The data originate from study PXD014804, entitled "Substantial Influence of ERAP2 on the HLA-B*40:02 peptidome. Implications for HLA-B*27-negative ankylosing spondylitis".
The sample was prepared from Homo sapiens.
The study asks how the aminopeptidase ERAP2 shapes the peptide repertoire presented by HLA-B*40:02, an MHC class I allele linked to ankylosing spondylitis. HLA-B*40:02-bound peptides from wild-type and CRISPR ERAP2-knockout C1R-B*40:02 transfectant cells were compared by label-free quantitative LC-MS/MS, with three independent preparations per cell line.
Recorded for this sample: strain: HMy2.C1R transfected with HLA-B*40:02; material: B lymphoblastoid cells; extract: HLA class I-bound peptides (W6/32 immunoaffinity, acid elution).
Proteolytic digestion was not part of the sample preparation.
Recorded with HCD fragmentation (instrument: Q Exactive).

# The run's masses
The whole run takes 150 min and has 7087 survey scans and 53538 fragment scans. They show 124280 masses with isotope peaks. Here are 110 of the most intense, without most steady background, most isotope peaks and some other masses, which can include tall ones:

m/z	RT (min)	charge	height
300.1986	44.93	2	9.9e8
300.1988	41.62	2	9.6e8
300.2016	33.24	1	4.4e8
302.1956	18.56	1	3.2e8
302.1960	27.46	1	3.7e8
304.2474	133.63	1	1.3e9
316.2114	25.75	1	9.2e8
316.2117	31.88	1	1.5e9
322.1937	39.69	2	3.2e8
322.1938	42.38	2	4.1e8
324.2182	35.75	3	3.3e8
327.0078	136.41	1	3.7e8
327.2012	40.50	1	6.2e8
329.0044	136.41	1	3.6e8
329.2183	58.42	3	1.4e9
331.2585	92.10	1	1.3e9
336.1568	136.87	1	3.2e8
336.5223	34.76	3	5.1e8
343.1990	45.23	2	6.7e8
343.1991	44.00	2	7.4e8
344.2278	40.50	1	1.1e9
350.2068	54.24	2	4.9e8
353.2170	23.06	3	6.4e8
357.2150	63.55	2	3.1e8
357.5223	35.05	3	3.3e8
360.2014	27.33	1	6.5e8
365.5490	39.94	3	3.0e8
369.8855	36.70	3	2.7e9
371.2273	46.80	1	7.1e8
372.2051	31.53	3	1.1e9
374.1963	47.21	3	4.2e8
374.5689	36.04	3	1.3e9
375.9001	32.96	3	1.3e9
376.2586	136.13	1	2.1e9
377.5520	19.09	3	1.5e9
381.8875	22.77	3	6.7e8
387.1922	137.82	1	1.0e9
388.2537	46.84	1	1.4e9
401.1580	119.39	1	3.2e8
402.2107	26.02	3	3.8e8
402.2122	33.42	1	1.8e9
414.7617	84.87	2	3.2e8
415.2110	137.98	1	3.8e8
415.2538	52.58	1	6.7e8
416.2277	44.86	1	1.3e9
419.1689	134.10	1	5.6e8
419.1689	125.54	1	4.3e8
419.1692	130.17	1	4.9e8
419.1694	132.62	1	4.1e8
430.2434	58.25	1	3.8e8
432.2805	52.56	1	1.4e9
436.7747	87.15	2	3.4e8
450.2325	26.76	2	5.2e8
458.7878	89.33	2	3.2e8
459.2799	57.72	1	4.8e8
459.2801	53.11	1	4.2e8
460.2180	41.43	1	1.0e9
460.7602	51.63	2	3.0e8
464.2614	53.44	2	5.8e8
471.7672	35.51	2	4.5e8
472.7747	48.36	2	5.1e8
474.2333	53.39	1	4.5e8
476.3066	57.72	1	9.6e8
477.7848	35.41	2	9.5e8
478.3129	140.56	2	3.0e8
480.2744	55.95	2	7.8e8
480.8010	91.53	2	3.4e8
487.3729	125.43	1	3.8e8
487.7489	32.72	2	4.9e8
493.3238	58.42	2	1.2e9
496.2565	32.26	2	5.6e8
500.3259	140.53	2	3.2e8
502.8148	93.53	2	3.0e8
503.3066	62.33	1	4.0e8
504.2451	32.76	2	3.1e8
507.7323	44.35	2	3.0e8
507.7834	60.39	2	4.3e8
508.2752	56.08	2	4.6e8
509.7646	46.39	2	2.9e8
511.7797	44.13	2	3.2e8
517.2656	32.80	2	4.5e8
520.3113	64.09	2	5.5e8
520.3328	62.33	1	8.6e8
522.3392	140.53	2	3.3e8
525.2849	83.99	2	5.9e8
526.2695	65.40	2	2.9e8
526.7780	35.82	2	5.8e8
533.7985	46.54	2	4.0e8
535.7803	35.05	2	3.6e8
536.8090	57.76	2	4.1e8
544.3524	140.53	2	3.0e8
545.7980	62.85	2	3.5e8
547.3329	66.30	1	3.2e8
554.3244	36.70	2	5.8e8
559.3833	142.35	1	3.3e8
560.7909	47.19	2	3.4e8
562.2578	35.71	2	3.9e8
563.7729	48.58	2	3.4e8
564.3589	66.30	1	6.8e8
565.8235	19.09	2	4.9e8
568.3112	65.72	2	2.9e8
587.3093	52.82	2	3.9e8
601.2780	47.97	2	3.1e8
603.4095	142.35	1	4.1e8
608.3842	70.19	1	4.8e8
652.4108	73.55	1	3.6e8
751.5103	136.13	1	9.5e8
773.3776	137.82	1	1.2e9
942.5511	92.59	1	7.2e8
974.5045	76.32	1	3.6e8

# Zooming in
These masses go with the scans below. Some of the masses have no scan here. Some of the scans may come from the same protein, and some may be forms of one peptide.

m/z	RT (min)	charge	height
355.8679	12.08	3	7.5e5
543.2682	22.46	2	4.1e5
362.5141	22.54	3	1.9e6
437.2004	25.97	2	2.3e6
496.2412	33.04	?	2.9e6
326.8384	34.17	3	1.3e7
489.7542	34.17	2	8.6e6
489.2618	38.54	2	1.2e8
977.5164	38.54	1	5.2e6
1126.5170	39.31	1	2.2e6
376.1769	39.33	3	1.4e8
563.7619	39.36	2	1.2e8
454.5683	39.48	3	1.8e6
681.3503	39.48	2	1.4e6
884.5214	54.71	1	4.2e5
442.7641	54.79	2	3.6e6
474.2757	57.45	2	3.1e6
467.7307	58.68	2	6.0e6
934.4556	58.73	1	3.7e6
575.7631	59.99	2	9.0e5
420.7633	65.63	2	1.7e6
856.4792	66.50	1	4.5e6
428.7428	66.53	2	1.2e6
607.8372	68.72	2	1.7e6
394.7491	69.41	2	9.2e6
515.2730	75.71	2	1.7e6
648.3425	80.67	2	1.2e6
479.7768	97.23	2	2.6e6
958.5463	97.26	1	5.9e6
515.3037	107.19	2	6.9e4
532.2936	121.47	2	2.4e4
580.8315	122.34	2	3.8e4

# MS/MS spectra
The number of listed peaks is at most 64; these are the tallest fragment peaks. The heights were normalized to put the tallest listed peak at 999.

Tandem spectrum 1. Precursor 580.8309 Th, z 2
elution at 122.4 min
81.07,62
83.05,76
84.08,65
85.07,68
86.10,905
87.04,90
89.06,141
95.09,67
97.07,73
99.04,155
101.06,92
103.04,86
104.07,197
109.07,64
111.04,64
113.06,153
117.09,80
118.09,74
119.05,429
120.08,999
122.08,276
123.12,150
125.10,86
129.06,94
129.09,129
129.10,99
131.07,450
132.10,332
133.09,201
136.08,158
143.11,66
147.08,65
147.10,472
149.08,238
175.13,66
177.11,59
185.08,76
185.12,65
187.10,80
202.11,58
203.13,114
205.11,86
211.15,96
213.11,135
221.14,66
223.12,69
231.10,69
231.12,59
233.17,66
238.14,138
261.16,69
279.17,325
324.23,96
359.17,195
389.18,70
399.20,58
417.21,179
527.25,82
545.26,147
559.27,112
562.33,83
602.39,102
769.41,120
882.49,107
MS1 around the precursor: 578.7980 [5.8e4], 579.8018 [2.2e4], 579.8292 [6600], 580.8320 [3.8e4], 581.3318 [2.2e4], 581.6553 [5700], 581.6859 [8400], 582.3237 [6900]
Call: TETNLPLLFL
Probability: 0.99
Competing matches: -
Fragment ions:
- 86.10: immonium L/I
- 120.08: immonium F
- 132.10: y1
- 231.10: b2
- 261.16: y2-18
- 279.17: y2
- 324.23: LPL internal
- 559.27: b5
- 602.39: y5
- 769.41: b7
- 882.49: b8

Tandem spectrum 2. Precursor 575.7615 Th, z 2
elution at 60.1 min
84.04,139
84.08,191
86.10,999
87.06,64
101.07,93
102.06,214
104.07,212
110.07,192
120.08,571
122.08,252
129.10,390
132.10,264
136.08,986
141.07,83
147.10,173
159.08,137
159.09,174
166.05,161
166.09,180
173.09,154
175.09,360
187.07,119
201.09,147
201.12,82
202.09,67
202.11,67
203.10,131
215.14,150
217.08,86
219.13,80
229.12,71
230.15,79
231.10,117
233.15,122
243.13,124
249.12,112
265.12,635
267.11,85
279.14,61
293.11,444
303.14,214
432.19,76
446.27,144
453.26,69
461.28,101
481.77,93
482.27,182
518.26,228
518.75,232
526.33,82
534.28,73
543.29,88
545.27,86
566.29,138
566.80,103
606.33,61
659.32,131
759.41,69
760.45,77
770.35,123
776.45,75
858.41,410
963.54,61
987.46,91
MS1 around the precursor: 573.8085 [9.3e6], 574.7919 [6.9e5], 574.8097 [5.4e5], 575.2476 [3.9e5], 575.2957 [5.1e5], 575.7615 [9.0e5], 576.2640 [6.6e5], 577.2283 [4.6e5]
Call: YEAQNLEHF
Probability: 0.99
Competing matches: -
Fragment ions:
- 84.04: immonium E-18
- 86.10: immonium L/I
- 87.06: immonium N
- 101.07: immonium Q
- 102.06: immonium E
- 110.07: immonium H
- 120.08: immonium F
- 136.08: immonium Y
- 166.09: y1
- 173.09: EA-28 internal
- 201.09: EA internal
- 215.14: LE-28 internal
- 243.13: LE internal
- 265.12: a2
- 267.11: EH internal
- 293.11: b2
- 303.14: y2
- 432.19: y3
- 545.27: y4
- 659.32: y5
- 770.35: y6-17
- 858.41: y7
- 987.46: y8

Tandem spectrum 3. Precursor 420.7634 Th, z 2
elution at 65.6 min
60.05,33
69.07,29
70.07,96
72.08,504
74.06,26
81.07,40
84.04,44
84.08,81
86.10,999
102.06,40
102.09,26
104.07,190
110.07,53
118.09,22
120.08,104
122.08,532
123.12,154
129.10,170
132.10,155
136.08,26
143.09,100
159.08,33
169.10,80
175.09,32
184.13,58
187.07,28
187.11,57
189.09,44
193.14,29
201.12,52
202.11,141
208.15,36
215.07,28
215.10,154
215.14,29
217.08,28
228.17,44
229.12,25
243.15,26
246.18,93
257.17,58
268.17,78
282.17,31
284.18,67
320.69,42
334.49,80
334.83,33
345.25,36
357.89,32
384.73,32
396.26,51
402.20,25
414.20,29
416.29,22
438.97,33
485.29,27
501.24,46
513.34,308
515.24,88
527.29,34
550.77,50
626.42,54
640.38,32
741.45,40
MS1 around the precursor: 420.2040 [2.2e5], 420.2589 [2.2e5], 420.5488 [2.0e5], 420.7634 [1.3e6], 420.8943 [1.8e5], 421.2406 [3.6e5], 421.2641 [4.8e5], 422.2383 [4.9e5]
Call: VDIPAVKV
Probability: 0.99
Competing matches: -
Fragment ions:
- 70.07: immonium P
- 72.08: immonium V
- 84.08: immonium K-17
- 86.10: immonium L/I
- 118.09: y1
- 169.10: PA internal
- 187.11: a2
- 201.12: DI-28 internal
- 215.10: b2
- 228.17: y2-18
- 229.12: DI internal
- 246.18: y2
- 257.17: y5^2
- 268.17: PAV internal
- 345.25: y3
- 396.26: PAVK internal
- 416.29: y4
- 513.34: y5
- 626.42: y6
- 741.45: y7

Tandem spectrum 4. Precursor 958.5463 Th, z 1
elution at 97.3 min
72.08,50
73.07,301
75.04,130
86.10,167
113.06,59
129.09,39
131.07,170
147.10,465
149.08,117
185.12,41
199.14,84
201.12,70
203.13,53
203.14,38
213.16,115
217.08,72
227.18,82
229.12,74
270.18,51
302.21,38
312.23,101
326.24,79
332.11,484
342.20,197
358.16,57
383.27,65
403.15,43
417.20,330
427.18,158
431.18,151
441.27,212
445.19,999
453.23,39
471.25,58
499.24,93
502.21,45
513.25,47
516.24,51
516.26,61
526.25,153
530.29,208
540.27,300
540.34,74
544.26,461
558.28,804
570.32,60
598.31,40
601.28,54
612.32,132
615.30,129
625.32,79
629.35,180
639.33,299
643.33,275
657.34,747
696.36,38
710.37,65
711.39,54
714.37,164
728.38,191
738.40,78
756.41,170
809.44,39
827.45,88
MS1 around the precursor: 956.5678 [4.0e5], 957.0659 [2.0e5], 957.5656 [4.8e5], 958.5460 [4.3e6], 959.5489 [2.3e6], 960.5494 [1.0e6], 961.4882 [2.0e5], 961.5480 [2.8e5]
Call: SEDIIVVAL
Probability: 0.99
Competing matches: -
Fragment ions:
- 72.08: immonium V
- 86.10: immonium L/I
- 199.14: VV internal
- 201.12: DI-28 internal
- 203.14: y2
- 213.16: IV internal
- 217.08: b2
- 227.18: II internal
- 229.12: DI internal
- 270.18: VVA internal
- 302.21: y3
- 312.23: IVV internal
- 326.24: IIV internal
- 332.11: b3
- 342.20: DII internal
- 358.16: EDI internal
- 383.27: y4-18
- 417.20: a4
- 427.18: b4-18
- 441.27: DIIV internal
- 445.19: b4
- 540.27: b5-18
- 558.28: b5
- 629.35: a6
- 639.33: b6-18
- 657.34: b6
- 738.40: b7-18
- 756.41: b7
- 809.44: b8-18
- 827.45: b8

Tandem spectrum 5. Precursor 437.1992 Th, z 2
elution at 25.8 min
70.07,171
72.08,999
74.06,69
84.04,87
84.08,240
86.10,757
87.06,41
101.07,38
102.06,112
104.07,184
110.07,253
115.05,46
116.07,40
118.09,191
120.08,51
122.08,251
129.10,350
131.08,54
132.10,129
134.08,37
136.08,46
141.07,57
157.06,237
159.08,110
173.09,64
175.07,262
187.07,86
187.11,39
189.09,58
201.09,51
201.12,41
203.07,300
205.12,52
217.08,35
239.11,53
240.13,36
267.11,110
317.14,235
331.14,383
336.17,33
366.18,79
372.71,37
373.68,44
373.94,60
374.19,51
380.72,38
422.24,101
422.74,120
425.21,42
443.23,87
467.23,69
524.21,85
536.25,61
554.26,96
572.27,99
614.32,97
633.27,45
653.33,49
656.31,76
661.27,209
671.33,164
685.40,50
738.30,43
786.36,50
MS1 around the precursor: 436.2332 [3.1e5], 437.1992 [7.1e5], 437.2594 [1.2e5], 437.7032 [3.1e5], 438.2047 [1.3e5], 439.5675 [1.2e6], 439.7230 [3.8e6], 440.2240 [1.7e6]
Call: SDVEHTSV
Probability: 0.99
Competing matches: -
Fragment ions:
- 72.08: immonium V
- 74.06: immonium T
- 84.04: immonium E-18
- 102.06: immonium E
- 110.07: immonium H
- 118.09: y1
- 175.07: a2
- 187.11: y2-18
- 203.07: b2
- 205.12: y2
- 336.17: y6^2
- 366.18: VEH internal
- 425.21: y4-18
- 443.23: y4
- 467.23: VEHT internal
- 554.26: y5-18
- 572.27: y5
- 653.33: y6-18
- 671.33: y6
- 738.30: b7-18
- 786.36: y7

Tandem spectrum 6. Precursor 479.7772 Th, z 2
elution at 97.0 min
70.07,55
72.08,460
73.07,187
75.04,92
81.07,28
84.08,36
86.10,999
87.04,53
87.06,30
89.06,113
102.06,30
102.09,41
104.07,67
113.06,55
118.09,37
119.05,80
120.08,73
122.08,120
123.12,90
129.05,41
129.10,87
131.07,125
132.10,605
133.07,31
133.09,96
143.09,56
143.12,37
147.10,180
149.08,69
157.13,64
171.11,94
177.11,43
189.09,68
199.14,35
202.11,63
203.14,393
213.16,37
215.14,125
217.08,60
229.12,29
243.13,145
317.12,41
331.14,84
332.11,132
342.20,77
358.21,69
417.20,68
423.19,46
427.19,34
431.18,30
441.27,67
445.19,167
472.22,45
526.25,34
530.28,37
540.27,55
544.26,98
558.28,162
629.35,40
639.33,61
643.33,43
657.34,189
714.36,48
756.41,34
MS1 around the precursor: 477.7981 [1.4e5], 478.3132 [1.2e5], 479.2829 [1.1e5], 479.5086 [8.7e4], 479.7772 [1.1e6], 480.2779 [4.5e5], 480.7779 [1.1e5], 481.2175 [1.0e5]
The same neutral mass as scan 4, at another charge and at about the same time. Recurring here: scan 4's b2, b3, b4, b5, b6, b7 and y2.
Call: SEDIIVVAL
Probability: 0.99
Competing matches: -
Fragment ions:
- 72.08: immonium V
- 86.10: immonium L/I
- 102.06: immonium E
- 132.10: y1
- 143.12: VA-28 internal
- 171.11: VA internal
- 189.09: a2
- 199.14: VV internal
- 203.14: y2
- 213.16: IV internal
- 217.08: b2
- 229.12: DI internal
- 332.11: b3
- 342.20: DII internal
- 417.20: a4
- 427.19: b4-18
- 441.27: DIIV internal
- 445.19: b4
- 530.28: a5
- 540.27: b5-18
- 558.28: b5
- 629.35: a6
- 639.33: b6-18
- 657.34: b6
- 756.41: b7

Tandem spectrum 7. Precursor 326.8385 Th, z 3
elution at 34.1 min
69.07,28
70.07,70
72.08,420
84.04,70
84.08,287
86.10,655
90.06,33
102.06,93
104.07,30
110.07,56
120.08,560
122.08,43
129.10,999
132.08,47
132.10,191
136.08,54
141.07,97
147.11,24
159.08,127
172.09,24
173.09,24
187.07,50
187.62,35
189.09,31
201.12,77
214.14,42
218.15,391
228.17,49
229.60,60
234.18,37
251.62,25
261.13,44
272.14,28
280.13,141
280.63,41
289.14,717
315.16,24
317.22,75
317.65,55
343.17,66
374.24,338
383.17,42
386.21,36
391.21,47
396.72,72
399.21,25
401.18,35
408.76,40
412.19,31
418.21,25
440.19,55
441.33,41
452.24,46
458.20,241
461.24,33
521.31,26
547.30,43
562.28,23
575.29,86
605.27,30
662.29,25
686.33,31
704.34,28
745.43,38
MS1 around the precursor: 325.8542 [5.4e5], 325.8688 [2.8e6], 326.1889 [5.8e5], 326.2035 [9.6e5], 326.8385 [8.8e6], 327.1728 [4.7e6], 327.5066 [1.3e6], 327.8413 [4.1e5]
Call: GERDFGVKA
Probability: 0.99
Competing matches: -
Fragment ions:
- 72.08: immonium V
- 84.04: immonium E-18
- 84.08: immonium K-17
- 90.06: y1
- 102.06: immonium E
- 120.08: immonium F
- 159.08: a2
- 172.09: b3^2
- 187.07: b2
- 187.62: y4^2
- 201.12: y2-17
- 218.15: y2
- 229.60: b4^2
- 317.22: y3
- 343.17: b3
- 374.24: y4
- 383.17: ERD-18 internal
- 396.72: y7^2
- 401.18: ERD internal
- 440.19: b4-18
- 452.24: y8-18^2
- 458.20: b4
- 461.24: y8^2
- 521.31: y5
- 605.27: b5
- 662.29: b6

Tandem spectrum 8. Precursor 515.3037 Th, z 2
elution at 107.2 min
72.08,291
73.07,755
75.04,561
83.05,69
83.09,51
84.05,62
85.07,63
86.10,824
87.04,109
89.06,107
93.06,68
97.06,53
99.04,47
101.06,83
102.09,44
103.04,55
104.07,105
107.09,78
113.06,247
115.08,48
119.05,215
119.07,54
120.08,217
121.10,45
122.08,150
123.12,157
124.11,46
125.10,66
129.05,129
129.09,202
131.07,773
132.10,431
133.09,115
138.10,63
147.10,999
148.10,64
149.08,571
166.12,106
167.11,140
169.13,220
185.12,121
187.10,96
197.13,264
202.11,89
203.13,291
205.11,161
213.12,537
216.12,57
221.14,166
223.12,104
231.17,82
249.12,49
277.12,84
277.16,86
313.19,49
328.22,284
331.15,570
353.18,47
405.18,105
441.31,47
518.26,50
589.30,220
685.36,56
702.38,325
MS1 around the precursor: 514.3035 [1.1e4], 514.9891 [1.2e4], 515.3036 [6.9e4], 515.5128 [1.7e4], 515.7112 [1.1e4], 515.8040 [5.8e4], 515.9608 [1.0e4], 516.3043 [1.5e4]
Call: FEQLALPVL
Probability: 0.99
Competing matches: -
Fragment ions:
- 72.08: immonium V
- 84.05: immonium E-18
- 86.10: immonium L/I
- 120.08: immonium F
- 132.10: y1
- 231.17: y2
- 249.12: a2
- 277.12: b2
- 313.19: QLA internal
- 328.22: y3
- 405.18: b3
- 441.31: y4
- 518.26: b4
- 589.30: b5
- 685.36: b6-17
- 702.38: b6

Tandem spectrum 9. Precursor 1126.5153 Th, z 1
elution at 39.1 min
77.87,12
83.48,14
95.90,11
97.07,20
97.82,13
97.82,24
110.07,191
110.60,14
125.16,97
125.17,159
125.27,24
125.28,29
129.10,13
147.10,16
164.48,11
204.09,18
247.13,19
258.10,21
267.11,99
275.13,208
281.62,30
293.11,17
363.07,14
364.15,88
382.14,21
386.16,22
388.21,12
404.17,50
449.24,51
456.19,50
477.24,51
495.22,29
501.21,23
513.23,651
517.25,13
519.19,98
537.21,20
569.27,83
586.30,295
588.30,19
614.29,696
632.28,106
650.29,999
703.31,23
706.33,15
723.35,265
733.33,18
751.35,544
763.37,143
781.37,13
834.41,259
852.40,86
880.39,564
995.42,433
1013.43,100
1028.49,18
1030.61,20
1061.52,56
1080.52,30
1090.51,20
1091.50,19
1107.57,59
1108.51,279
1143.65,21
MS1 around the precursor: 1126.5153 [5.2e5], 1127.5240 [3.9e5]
Call: YEAIHHEDL
Probability: 0.99
Competing matches: -
Fragment ions:
- 110.07: immonium H
- 247.13: y2
- 267.11: HE internal
- 275.13: HH internal
- 293.11: b2
- 364.15: b3
- 382.14: HED internal
- 386.16: HHE-18 internal
- 388.21: IHH internal
- 404.17: HHE internal
- 449.24: a4
- 477.24: b4
- 495.22: y4-18
- 513.23: y4
- 519.19: HHED internal
- 586.30: a5
- 614.29: b5
- 632.28: y5-18
- 650.29: y5
- 723.35: a6
- 733.33: b6-18
- 751.35: b6
- 763.37: y6
- 834.41: y7
- 852.40: a7
- 880.39: b7
- 995.42: b8
- 1108.51: precursor-18

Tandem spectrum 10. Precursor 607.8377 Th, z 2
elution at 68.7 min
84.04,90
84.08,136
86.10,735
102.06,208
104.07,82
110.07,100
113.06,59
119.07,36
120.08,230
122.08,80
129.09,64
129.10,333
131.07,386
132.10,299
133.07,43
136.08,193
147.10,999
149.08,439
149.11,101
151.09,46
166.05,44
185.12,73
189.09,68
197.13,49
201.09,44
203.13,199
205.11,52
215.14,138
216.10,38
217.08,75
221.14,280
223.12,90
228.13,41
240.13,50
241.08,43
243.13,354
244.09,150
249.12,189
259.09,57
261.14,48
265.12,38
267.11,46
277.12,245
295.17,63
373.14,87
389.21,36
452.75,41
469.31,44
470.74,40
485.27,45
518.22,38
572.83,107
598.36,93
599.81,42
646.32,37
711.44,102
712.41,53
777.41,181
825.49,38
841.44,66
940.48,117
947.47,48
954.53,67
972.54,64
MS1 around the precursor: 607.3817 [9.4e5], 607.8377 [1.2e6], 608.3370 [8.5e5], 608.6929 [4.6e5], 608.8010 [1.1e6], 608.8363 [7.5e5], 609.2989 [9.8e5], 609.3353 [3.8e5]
Call: LEKNLINEEL
Probability: 0.98
Competing matches: -
Fragment ions:
- 84.04: immonium E-18
- 84.08: immonium K-17
- 86.10: immonium L/I
- 102.06: immonium E
- 132.10: y1
- 215.14: a2
- 243.13: b2
- 261.14: y2
- 373.14: NEE internal
- 469.31: KNLI internal
- 485.27: b4
- 598.36: b5
- 711.44: b6
- 825.49: b7
- 954.53: b8
- 972.54: y8

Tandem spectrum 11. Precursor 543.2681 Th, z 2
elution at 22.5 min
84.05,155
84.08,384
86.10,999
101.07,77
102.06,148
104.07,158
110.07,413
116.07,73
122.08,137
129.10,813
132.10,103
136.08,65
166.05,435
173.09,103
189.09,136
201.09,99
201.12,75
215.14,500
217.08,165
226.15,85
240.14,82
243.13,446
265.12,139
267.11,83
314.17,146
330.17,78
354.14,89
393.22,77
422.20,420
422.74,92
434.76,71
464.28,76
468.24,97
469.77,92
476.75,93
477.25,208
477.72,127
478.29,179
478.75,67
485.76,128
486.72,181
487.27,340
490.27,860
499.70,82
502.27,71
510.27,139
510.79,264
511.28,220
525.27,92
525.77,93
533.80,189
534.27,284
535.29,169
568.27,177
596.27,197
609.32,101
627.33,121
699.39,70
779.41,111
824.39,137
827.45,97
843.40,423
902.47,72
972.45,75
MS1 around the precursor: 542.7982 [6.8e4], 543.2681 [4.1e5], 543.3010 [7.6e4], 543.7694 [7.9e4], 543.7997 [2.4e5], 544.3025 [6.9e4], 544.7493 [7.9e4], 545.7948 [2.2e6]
Call: LESEHPKVM[Oxidation]
Probability: 0.99
Competing matches: -
Fragment ions:
- 84.05: immonium E-18
- 84.08: immonium K-17
- 86.10: immonium L/I
- 102.06: immonium E
- 110.07: immonium H
- 166.05: y1
- 189.09: ES-28 internal
- 201.12: y2-64
- 215.14: a2
- 217.08: ES internal
- 226.15: PK internal
- 243.13: b2
- 265.12: y2
- 267.11: EH internal
- 314.17: y5^2
- 330.17: b3
- 354.14: SEH internal
- 393.22: y3
- 422.20: y7^2
- 477.72: y8-18^2
- 486.72: y8^2
- 490.27: y4
- 534.27: precursor-18^2
- 568.27: a5
- 596.27: b5
- 627.33: y5
- 779.41: y7-64
- 843.40: y7
- 902.47: b8-18
- 972.45: y8

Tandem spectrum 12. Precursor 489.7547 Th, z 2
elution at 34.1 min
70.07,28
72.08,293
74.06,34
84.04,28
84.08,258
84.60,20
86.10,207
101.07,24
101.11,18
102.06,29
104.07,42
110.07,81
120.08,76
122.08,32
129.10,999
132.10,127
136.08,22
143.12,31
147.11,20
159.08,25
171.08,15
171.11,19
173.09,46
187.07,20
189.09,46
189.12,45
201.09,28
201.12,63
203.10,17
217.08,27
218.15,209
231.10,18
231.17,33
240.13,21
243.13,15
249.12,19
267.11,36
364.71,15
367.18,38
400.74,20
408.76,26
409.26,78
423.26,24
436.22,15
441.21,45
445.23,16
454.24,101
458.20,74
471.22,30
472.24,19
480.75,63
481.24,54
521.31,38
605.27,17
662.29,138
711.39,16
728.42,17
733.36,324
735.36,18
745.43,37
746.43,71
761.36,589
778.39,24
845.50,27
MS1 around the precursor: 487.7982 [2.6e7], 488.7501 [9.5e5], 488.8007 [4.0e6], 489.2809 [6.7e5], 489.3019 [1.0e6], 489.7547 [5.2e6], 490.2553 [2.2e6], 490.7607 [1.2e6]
Same neutral mass as scan 7, in a different charge state and at about the same time. Shared peaks include that scan's b2, b4, b5, b6, y2 and y5.
Call: GERDFGVKA
Probability: 0.99
Competing matches: -
Fragment ions:
- 72.08: immonium V
- 84.04: immonium E-18
- 84.08: immonium K-17
- 101.11: immonium K
- 102.06: immonium E
- 120.08: immonium F
- 159.08: a2
- 187.07: b2
- 201.12: y2-17
- 218.15: y2
- 436.22: b8-18^2
- 445.23: b8^2
- 458.20: b4
- 480.75: precursor-18^2
- 481.24: precursor-17^2
- 521.31: y5
- 605.27: b5
- 662.29: b6
- 733.36: a7
- 761.36: b7

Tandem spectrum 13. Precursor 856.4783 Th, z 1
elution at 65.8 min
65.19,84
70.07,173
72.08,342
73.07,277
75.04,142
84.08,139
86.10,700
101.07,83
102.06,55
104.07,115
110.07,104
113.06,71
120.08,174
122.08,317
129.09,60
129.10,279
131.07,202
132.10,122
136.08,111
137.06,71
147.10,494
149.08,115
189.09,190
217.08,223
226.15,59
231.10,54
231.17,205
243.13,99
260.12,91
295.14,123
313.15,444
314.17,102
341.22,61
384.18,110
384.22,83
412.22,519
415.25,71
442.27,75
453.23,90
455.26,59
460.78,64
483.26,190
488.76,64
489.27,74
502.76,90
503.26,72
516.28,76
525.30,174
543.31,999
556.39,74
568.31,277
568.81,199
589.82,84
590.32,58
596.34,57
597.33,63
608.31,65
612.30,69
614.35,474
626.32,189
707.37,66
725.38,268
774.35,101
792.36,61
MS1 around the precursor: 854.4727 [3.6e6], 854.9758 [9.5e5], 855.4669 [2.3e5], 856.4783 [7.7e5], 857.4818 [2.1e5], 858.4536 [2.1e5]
Call: IEAPSQVL
Probability: 0.99
Competing matches: -
Fragment ions:
- 70.07: immonium P
- 72.08: immonium V
- 86.10: immonium L/I
- 101.07: immonium Q
- 102.06: immonium E
- 132.10: y1
- 231.17: y2
- 243.13: b2
- 295.14: PSQ-18 internal
- 313.15: PSQ internal
- 314.17: b3
- 341.22: y3-18
- 412.22: PSQV internal
- 525.30: y5-18
- 543.31: y5
- 596.34: y6-18
- 597.33: y6-17
- 608.31: b6-18
- 614.35: y6
- 626.32: b6
- 707.37: b7-18
- 725.38: b7

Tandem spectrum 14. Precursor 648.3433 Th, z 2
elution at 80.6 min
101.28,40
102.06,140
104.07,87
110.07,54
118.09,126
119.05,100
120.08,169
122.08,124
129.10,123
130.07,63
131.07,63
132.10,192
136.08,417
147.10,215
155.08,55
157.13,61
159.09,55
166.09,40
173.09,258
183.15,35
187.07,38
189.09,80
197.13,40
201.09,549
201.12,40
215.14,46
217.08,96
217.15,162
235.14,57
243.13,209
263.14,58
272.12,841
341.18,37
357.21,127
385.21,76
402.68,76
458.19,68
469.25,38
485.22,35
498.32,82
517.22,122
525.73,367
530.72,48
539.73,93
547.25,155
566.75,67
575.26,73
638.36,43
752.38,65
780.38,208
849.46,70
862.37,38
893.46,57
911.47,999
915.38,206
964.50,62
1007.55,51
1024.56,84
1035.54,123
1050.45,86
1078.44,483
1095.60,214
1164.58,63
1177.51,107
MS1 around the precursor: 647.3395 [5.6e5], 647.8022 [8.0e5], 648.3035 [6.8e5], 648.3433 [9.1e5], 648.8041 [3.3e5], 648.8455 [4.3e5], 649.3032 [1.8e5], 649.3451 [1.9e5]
Call: AEALPRPNWEL
Probability: 0.99
Competing matches: -
Fragment ions:
- 102.06: immonium E
- 132.10: y1
- 159.09: immonium W
- 173.09: a2
- 201.09: b2
- 243.13: y2-18
- 272.12: b3
- 357.21: a4
- 385.21: b4
- 638.36: b6
- 780.38: PRPNWE internal
- 849.46: b8
- 893.46: y7-18
- 911.47: y7
- 1007.55: a9
- 1024.56: y8
- 1035.54: b9
- 1095.60: y9
- 1164.58: b10

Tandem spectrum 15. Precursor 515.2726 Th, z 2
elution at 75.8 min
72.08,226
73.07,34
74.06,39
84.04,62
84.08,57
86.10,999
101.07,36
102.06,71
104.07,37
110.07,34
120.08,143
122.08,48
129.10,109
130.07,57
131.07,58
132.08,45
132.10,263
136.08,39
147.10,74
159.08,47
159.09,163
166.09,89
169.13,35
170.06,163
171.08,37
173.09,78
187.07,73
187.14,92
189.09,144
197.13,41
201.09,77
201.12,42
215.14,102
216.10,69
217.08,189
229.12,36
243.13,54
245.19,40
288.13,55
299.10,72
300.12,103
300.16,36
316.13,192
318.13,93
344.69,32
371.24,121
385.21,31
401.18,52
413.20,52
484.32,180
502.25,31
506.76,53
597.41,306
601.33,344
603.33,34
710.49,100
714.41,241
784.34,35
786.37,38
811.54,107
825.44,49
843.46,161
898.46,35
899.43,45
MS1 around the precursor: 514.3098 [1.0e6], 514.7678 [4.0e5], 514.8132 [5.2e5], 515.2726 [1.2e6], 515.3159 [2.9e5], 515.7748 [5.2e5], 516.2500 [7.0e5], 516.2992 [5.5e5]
Call: WEIPRESL
Probability: 0.75
Competing matches: WEIPRESI (0.25)
Mass alone cannot separate the I and L versions.
Fragment ions for the first candidate:
- 84.04: immonium E-18
- 86.10: immonium L/I
- 102.06: immonium E
- 132.10: y1
- 159.09: immonium W
- 201.12: y2-18
- 288.13: a2
- 316.13: b2
- 506.76: precursor-17^2
- 601.33: y5
- 714.41: y6
- 825.44: y7-18
- 843.46: y7

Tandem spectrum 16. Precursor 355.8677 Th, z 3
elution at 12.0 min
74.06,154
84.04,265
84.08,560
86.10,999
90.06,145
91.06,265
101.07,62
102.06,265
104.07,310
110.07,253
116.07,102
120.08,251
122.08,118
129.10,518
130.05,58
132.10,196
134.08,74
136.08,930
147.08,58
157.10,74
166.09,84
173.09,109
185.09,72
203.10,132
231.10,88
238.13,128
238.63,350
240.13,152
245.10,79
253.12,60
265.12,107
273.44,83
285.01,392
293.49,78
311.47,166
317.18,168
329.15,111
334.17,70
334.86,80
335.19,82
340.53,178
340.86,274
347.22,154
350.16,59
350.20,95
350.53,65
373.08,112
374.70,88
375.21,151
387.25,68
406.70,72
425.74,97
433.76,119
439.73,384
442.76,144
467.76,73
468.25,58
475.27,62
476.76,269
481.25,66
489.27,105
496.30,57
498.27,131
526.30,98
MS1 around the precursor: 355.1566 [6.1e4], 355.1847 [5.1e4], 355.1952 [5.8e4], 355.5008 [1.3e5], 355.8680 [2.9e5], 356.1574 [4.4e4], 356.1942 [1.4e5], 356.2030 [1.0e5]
Call: not identified

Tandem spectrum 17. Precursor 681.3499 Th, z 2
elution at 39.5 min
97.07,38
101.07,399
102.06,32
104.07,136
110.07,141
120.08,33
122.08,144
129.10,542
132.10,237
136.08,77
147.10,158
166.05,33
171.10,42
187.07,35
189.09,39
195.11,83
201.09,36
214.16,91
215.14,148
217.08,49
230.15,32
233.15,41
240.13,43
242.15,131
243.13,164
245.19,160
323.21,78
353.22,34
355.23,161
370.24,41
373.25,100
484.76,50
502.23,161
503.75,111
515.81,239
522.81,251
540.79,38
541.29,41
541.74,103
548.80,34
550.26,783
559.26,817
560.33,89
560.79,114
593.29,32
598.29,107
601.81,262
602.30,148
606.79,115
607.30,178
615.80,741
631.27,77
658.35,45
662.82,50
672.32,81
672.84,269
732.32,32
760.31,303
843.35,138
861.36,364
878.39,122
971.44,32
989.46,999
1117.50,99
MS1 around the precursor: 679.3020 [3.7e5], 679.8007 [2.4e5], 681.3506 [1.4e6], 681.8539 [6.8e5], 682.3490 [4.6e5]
Call: RETDEETKQIL
Probability: 0.99
Competing matches: -
Fragment ions:
- 101.07: immonium Q
- 102.06: immonium E
- 132.10: y1
- 189.09: TD-28 internal
- 214.16: QI-28 internal
- 217.08: TD internal
- 230.15: TK internal
- 242.15: QI internal
- 245.19: y2
- 355.23: y3-18
- 370.24: KQI internal
- 373.25: y3
- 502.23: b4
- 550.26: b9-18^2
- 559.26: b9^2
- 606.79: b10-18^2
- 615.80: b10^2
- 631.27: b5
- 672.84: precursor-17^2
- 760.31: b6
- 843.35: b7-18
- 861.36: b7
- 971.44: b8-18
- 989.46: b8

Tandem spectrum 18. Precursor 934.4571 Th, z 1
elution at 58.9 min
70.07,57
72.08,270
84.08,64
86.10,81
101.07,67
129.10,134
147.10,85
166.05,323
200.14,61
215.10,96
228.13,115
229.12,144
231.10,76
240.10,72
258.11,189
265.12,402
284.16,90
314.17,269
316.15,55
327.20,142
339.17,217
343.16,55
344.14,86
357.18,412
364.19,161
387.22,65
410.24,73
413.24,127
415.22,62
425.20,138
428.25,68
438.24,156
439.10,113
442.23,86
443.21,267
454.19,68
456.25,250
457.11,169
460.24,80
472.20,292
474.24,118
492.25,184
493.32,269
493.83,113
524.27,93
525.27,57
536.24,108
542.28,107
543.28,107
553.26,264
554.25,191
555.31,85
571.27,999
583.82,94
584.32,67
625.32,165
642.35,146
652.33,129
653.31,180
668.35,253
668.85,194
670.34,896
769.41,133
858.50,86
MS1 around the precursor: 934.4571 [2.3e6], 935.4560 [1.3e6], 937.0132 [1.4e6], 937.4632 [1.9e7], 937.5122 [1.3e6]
Call: VDVEQVVM[Oxidation]
Probability: 0.99
Competing matches: -
Fragment ions:
- 72.08: immonium V
- 101.07: immonium Q
- 166.05: y1
- 200.14: QV-28 internal
- 215.10: b2
- 228.13: QV internal
- 229.12: VE internal
- 240.10: EQ-18 internal
- 258.11: EQ internal
- 265.12: y2
- 314.17: b3
- 327.20: QVV internal
- 339.17: VEQ-18 internal
- 344.14: DVE internal
- 357.18: VEQ internal
- 364.19: y3
- 415.22: a4
- 425.20: b4-18
- 428.25: y4-64
- 443.21: b4
- 456.25: VEQV internal
- 472.20: DVEQ internal
- 474.24: y4-18
- 492.25: y4
- 543.28: a5
- 553.26: b5-18
- 554.25: b5-17
- 571.27: b5
- 642.35: a6
- 652.33: b6-18
- 653.31: b6-17
- 670.34: b6
- 769.41: b7

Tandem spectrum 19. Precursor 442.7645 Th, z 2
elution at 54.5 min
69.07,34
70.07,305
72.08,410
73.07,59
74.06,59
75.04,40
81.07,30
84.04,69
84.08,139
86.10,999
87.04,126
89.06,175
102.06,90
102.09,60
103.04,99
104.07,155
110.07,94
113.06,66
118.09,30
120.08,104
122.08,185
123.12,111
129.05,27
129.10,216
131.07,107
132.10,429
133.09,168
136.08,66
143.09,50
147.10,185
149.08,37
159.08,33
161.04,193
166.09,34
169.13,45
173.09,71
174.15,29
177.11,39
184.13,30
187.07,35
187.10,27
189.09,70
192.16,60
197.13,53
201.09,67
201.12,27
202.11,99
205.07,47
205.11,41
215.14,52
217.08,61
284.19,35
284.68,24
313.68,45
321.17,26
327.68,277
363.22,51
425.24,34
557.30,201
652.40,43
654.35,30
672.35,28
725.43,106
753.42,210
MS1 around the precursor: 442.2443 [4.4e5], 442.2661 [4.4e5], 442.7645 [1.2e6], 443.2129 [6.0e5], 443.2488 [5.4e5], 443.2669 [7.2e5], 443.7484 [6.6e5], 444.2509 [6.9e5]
Call: SERIAPVI
Probability: 0.90
Competing matches: -
Fragment ions:
- 70.07: immonium P
- 72.08: immonium V
- 84.04: immonium E-18
- 86.10: immonium L/I
- 102.06: immonium E
- 132.10: y1
- 169.13: PV-28 internal
- 189.09: a2
- 197.13: PV internal
- 217.08: b2
- 327.68: b6^2
- 557.30: b5
- 725.43: a7
- 753.42: b7

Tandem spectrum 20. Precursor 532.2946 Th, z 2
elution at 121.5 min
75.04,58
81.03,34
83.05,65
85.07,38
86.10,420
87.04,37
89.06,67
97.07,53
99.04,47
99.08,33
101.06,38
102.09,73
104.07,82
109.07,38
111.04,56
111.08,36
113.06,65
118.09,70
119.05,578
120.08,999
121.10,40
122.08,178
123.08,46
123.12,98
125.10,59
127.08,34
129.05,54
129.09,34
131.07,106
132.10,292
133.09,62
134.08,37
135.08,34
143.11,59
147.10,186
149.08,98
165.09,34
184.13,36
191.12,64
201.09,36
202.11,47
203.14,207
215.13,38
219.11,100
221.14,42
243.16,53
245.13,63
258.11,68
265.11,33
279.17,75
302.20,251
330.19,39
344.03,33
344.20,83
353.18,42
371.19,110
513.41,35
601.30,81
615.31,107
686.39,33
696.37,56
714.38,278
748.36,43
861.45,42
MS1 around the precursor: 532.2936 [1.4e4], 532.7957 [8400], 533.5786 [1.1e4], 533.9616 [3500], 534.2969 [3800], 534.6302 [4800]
Call: QEIPFVFAL
Probability: 0.90
Competing matches: -
Fragment ions:
- 86.10: immonium L/I
- 120.08: immonium F
- 132.10: y1
- 191.12: FA-28 internal
- 203.14: y2
- 219.11: FA internal
- 245.13: PF internal
- 258.11: b2
- 344.20: PFV internal
- 353.18: b3-18
- 371.19: b3
- 615.31: b5
- 686.39: a6
- 696.37: b6-18
- 714.38: b6
- 861.45: b7

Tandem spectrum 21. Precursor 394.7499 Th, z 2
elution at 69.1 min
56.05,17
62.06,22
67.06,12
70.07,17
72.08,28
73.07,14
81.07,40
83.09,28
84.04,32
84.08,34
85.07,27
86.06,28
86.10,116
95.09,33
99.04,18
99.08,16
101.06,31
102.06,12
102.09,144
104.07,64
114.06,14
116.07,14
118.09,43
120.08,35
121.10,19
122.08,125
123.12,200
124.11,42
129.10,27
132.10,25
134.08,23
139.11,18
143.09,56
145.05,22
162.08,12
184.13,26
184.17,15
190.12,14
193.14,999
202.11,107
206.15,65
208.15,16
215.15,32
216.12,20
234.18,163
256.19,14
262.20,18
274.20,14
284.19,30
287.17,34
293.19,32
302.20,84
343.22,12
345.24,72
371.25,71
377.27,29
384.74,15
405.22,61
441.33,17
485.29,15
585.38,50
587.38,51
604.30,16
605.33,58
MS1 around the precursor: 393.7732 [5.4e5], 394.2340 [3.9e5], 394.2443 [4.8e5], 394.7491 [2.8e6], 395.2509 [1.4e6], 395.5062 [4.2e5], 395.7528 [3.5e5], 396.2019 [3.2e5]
Call: no reliable match

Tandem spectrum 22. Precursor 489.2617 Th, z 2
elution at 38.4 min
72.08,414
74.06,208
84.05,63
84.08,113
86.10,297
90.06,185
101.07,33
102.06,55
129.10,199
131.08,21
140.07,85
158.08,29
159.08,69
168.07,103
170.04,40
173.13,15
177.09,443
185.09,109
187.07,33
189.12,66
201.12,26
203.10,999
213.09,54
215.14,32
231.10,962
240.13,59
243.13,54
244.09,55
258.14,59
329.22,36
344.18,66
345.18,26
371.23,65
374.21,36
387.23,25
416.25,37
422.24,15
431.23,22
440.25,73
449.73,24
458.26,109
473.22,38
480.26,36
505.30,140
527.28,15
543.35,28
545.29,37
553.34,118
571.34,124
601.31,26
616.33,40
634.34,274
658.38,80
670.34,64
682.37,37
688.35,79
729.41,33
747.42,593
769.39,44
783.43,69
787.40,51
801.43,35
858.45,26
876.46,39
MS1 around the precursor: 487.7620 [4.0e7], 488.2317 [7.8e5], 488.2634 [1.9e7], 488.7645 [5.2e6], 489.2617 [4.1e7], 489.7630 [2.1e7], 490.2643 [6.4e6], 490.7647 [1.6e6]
Call: TEIEKSISA
Probability: 0.99
Competing matches: -
Fragment ions:
- 74.06: a1
- 84.05: immonium E-18
- 84.08: immonium K-17
- 86.10: immonium L/I
- 90.06: y1
- 102.06: immonium E
- 159.08: y2-18
- 173.13: SI-28 internal
- 177.09: y2
- 201.12: SI internal
- 203.10: a2
- 213.09: b2-18
- 215.14: EI-28 internal
- 231.10: b2
- 240.13: EK-18 internal
- 243.13: EI internal
- 258.14: EK internal
- 329.22: KSI internal
- 344.18: b3
- 345.18: EKS internal
- 371.23: IEK internal
- 374.21: y7^2
- 416.25: KSIS internal
- 458.26: IEKS internal
- 473.22: b4
- 480.26: precursor-18^2
- 505.30: y5
- 601.31: b5
- 616.33: y6-18
- 634.34: y6
- 670.34: b6-18
- 688.35: b6
- 729.41: y7-18
- 747.42: y7
- 783.43: b7-18
- 801.43: b7
- 858.45: y8-18
- 876.46: y8

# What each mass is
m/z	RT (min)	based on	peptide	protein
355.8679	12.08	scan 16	unknown	-
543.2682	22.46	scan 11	LESEHPKVM[Oxidation]	ZBTB40
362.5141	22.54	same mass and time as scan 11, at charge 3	LESEHPKVM[Oxidation]	ZBTB40
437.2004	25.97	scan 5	SDVEHTSV	TM2D2
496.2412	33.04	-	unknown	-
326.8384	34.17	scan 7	GERDFGVKA	ADA
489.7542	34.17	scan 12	GERDFGVKA	ADA
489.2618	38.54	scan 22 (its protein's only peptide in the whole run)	TEIEKSISA	TNFRSF17 (rests on one peptide)
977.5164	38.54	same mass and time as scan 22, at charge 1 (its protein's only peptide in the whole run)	TEIEKSISA	TNFRSF17 (rests on one peptide)
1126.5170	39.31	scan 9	YEAIHHEDL	HCK
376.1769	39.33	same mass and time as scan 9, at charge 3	YEAIHHEDL	HCK
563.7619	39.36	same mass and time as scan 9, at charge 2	YEAIHHEDL	HCK
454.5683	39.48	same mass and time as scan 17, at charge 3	RETDEETKQIL	POLR3D
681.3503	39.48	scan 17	RETDEETKQIL	POLR3D
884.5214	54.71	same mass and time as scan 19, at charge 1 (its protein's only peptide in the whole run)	SERIAPVI	RPP38 (rests on one peptide)
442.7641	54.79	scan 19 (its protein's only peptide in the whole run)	SERIAPVI	RPP38 (rests on one peptide)
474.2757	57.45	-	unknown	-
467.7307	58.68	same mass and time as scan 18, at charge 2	VDVEQVVM[Oxidation]	BUB1
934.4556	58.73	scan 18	VDVEQVVM[Oxidation]	BUB1
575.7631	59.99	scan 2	YEAQNLEHF	ADCK2
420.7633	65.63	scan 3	VDIPAVKV	POLR3D
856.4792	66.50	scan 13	IEAPSQVL	MAP3K7
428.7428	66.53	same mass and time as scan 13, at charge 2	IEAPSQVL	MAP3K7
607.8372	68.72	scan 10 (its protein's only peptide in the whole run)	LEKNLINEEL	ARID4A (rests on one peptide)
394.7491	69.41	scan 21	unknown	-
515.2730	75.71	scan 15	WEIPRESL (I or L uncertain)	HCK (or a close relative)
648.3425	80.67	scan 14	AEALPRPNWEL	TMEM131
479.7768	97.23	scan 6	SEDIIVVAL	HCK
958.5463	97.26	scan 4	SEDIIVVAL	HCK
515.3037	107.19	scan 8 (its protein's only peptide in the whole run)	FEQLALPVL	NTPCR (rests on one peptide)
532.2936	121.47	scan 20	QEIPFVFAL	SECISBP2L
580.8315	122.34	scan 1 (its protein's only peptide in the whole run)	TETNLPLLFL	GPAM (rests on one peptide)

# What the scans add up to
- Scans 3 and 17: 2 peptides of DNA-directed RNA polymerase III subunit RPC4 (POLR3D, P05423). These scans cover residues 145-155 and 212-219 of its 398 residues.
- Scans 4, 6, 9 and 15: 3 peptides of Tyrosine-protein kinase HCK (HCK, P08631). These scans cover residues 78-86, 89-97 and 255-262 of its 526 residues. 1 of the peptides could also come from a close relative.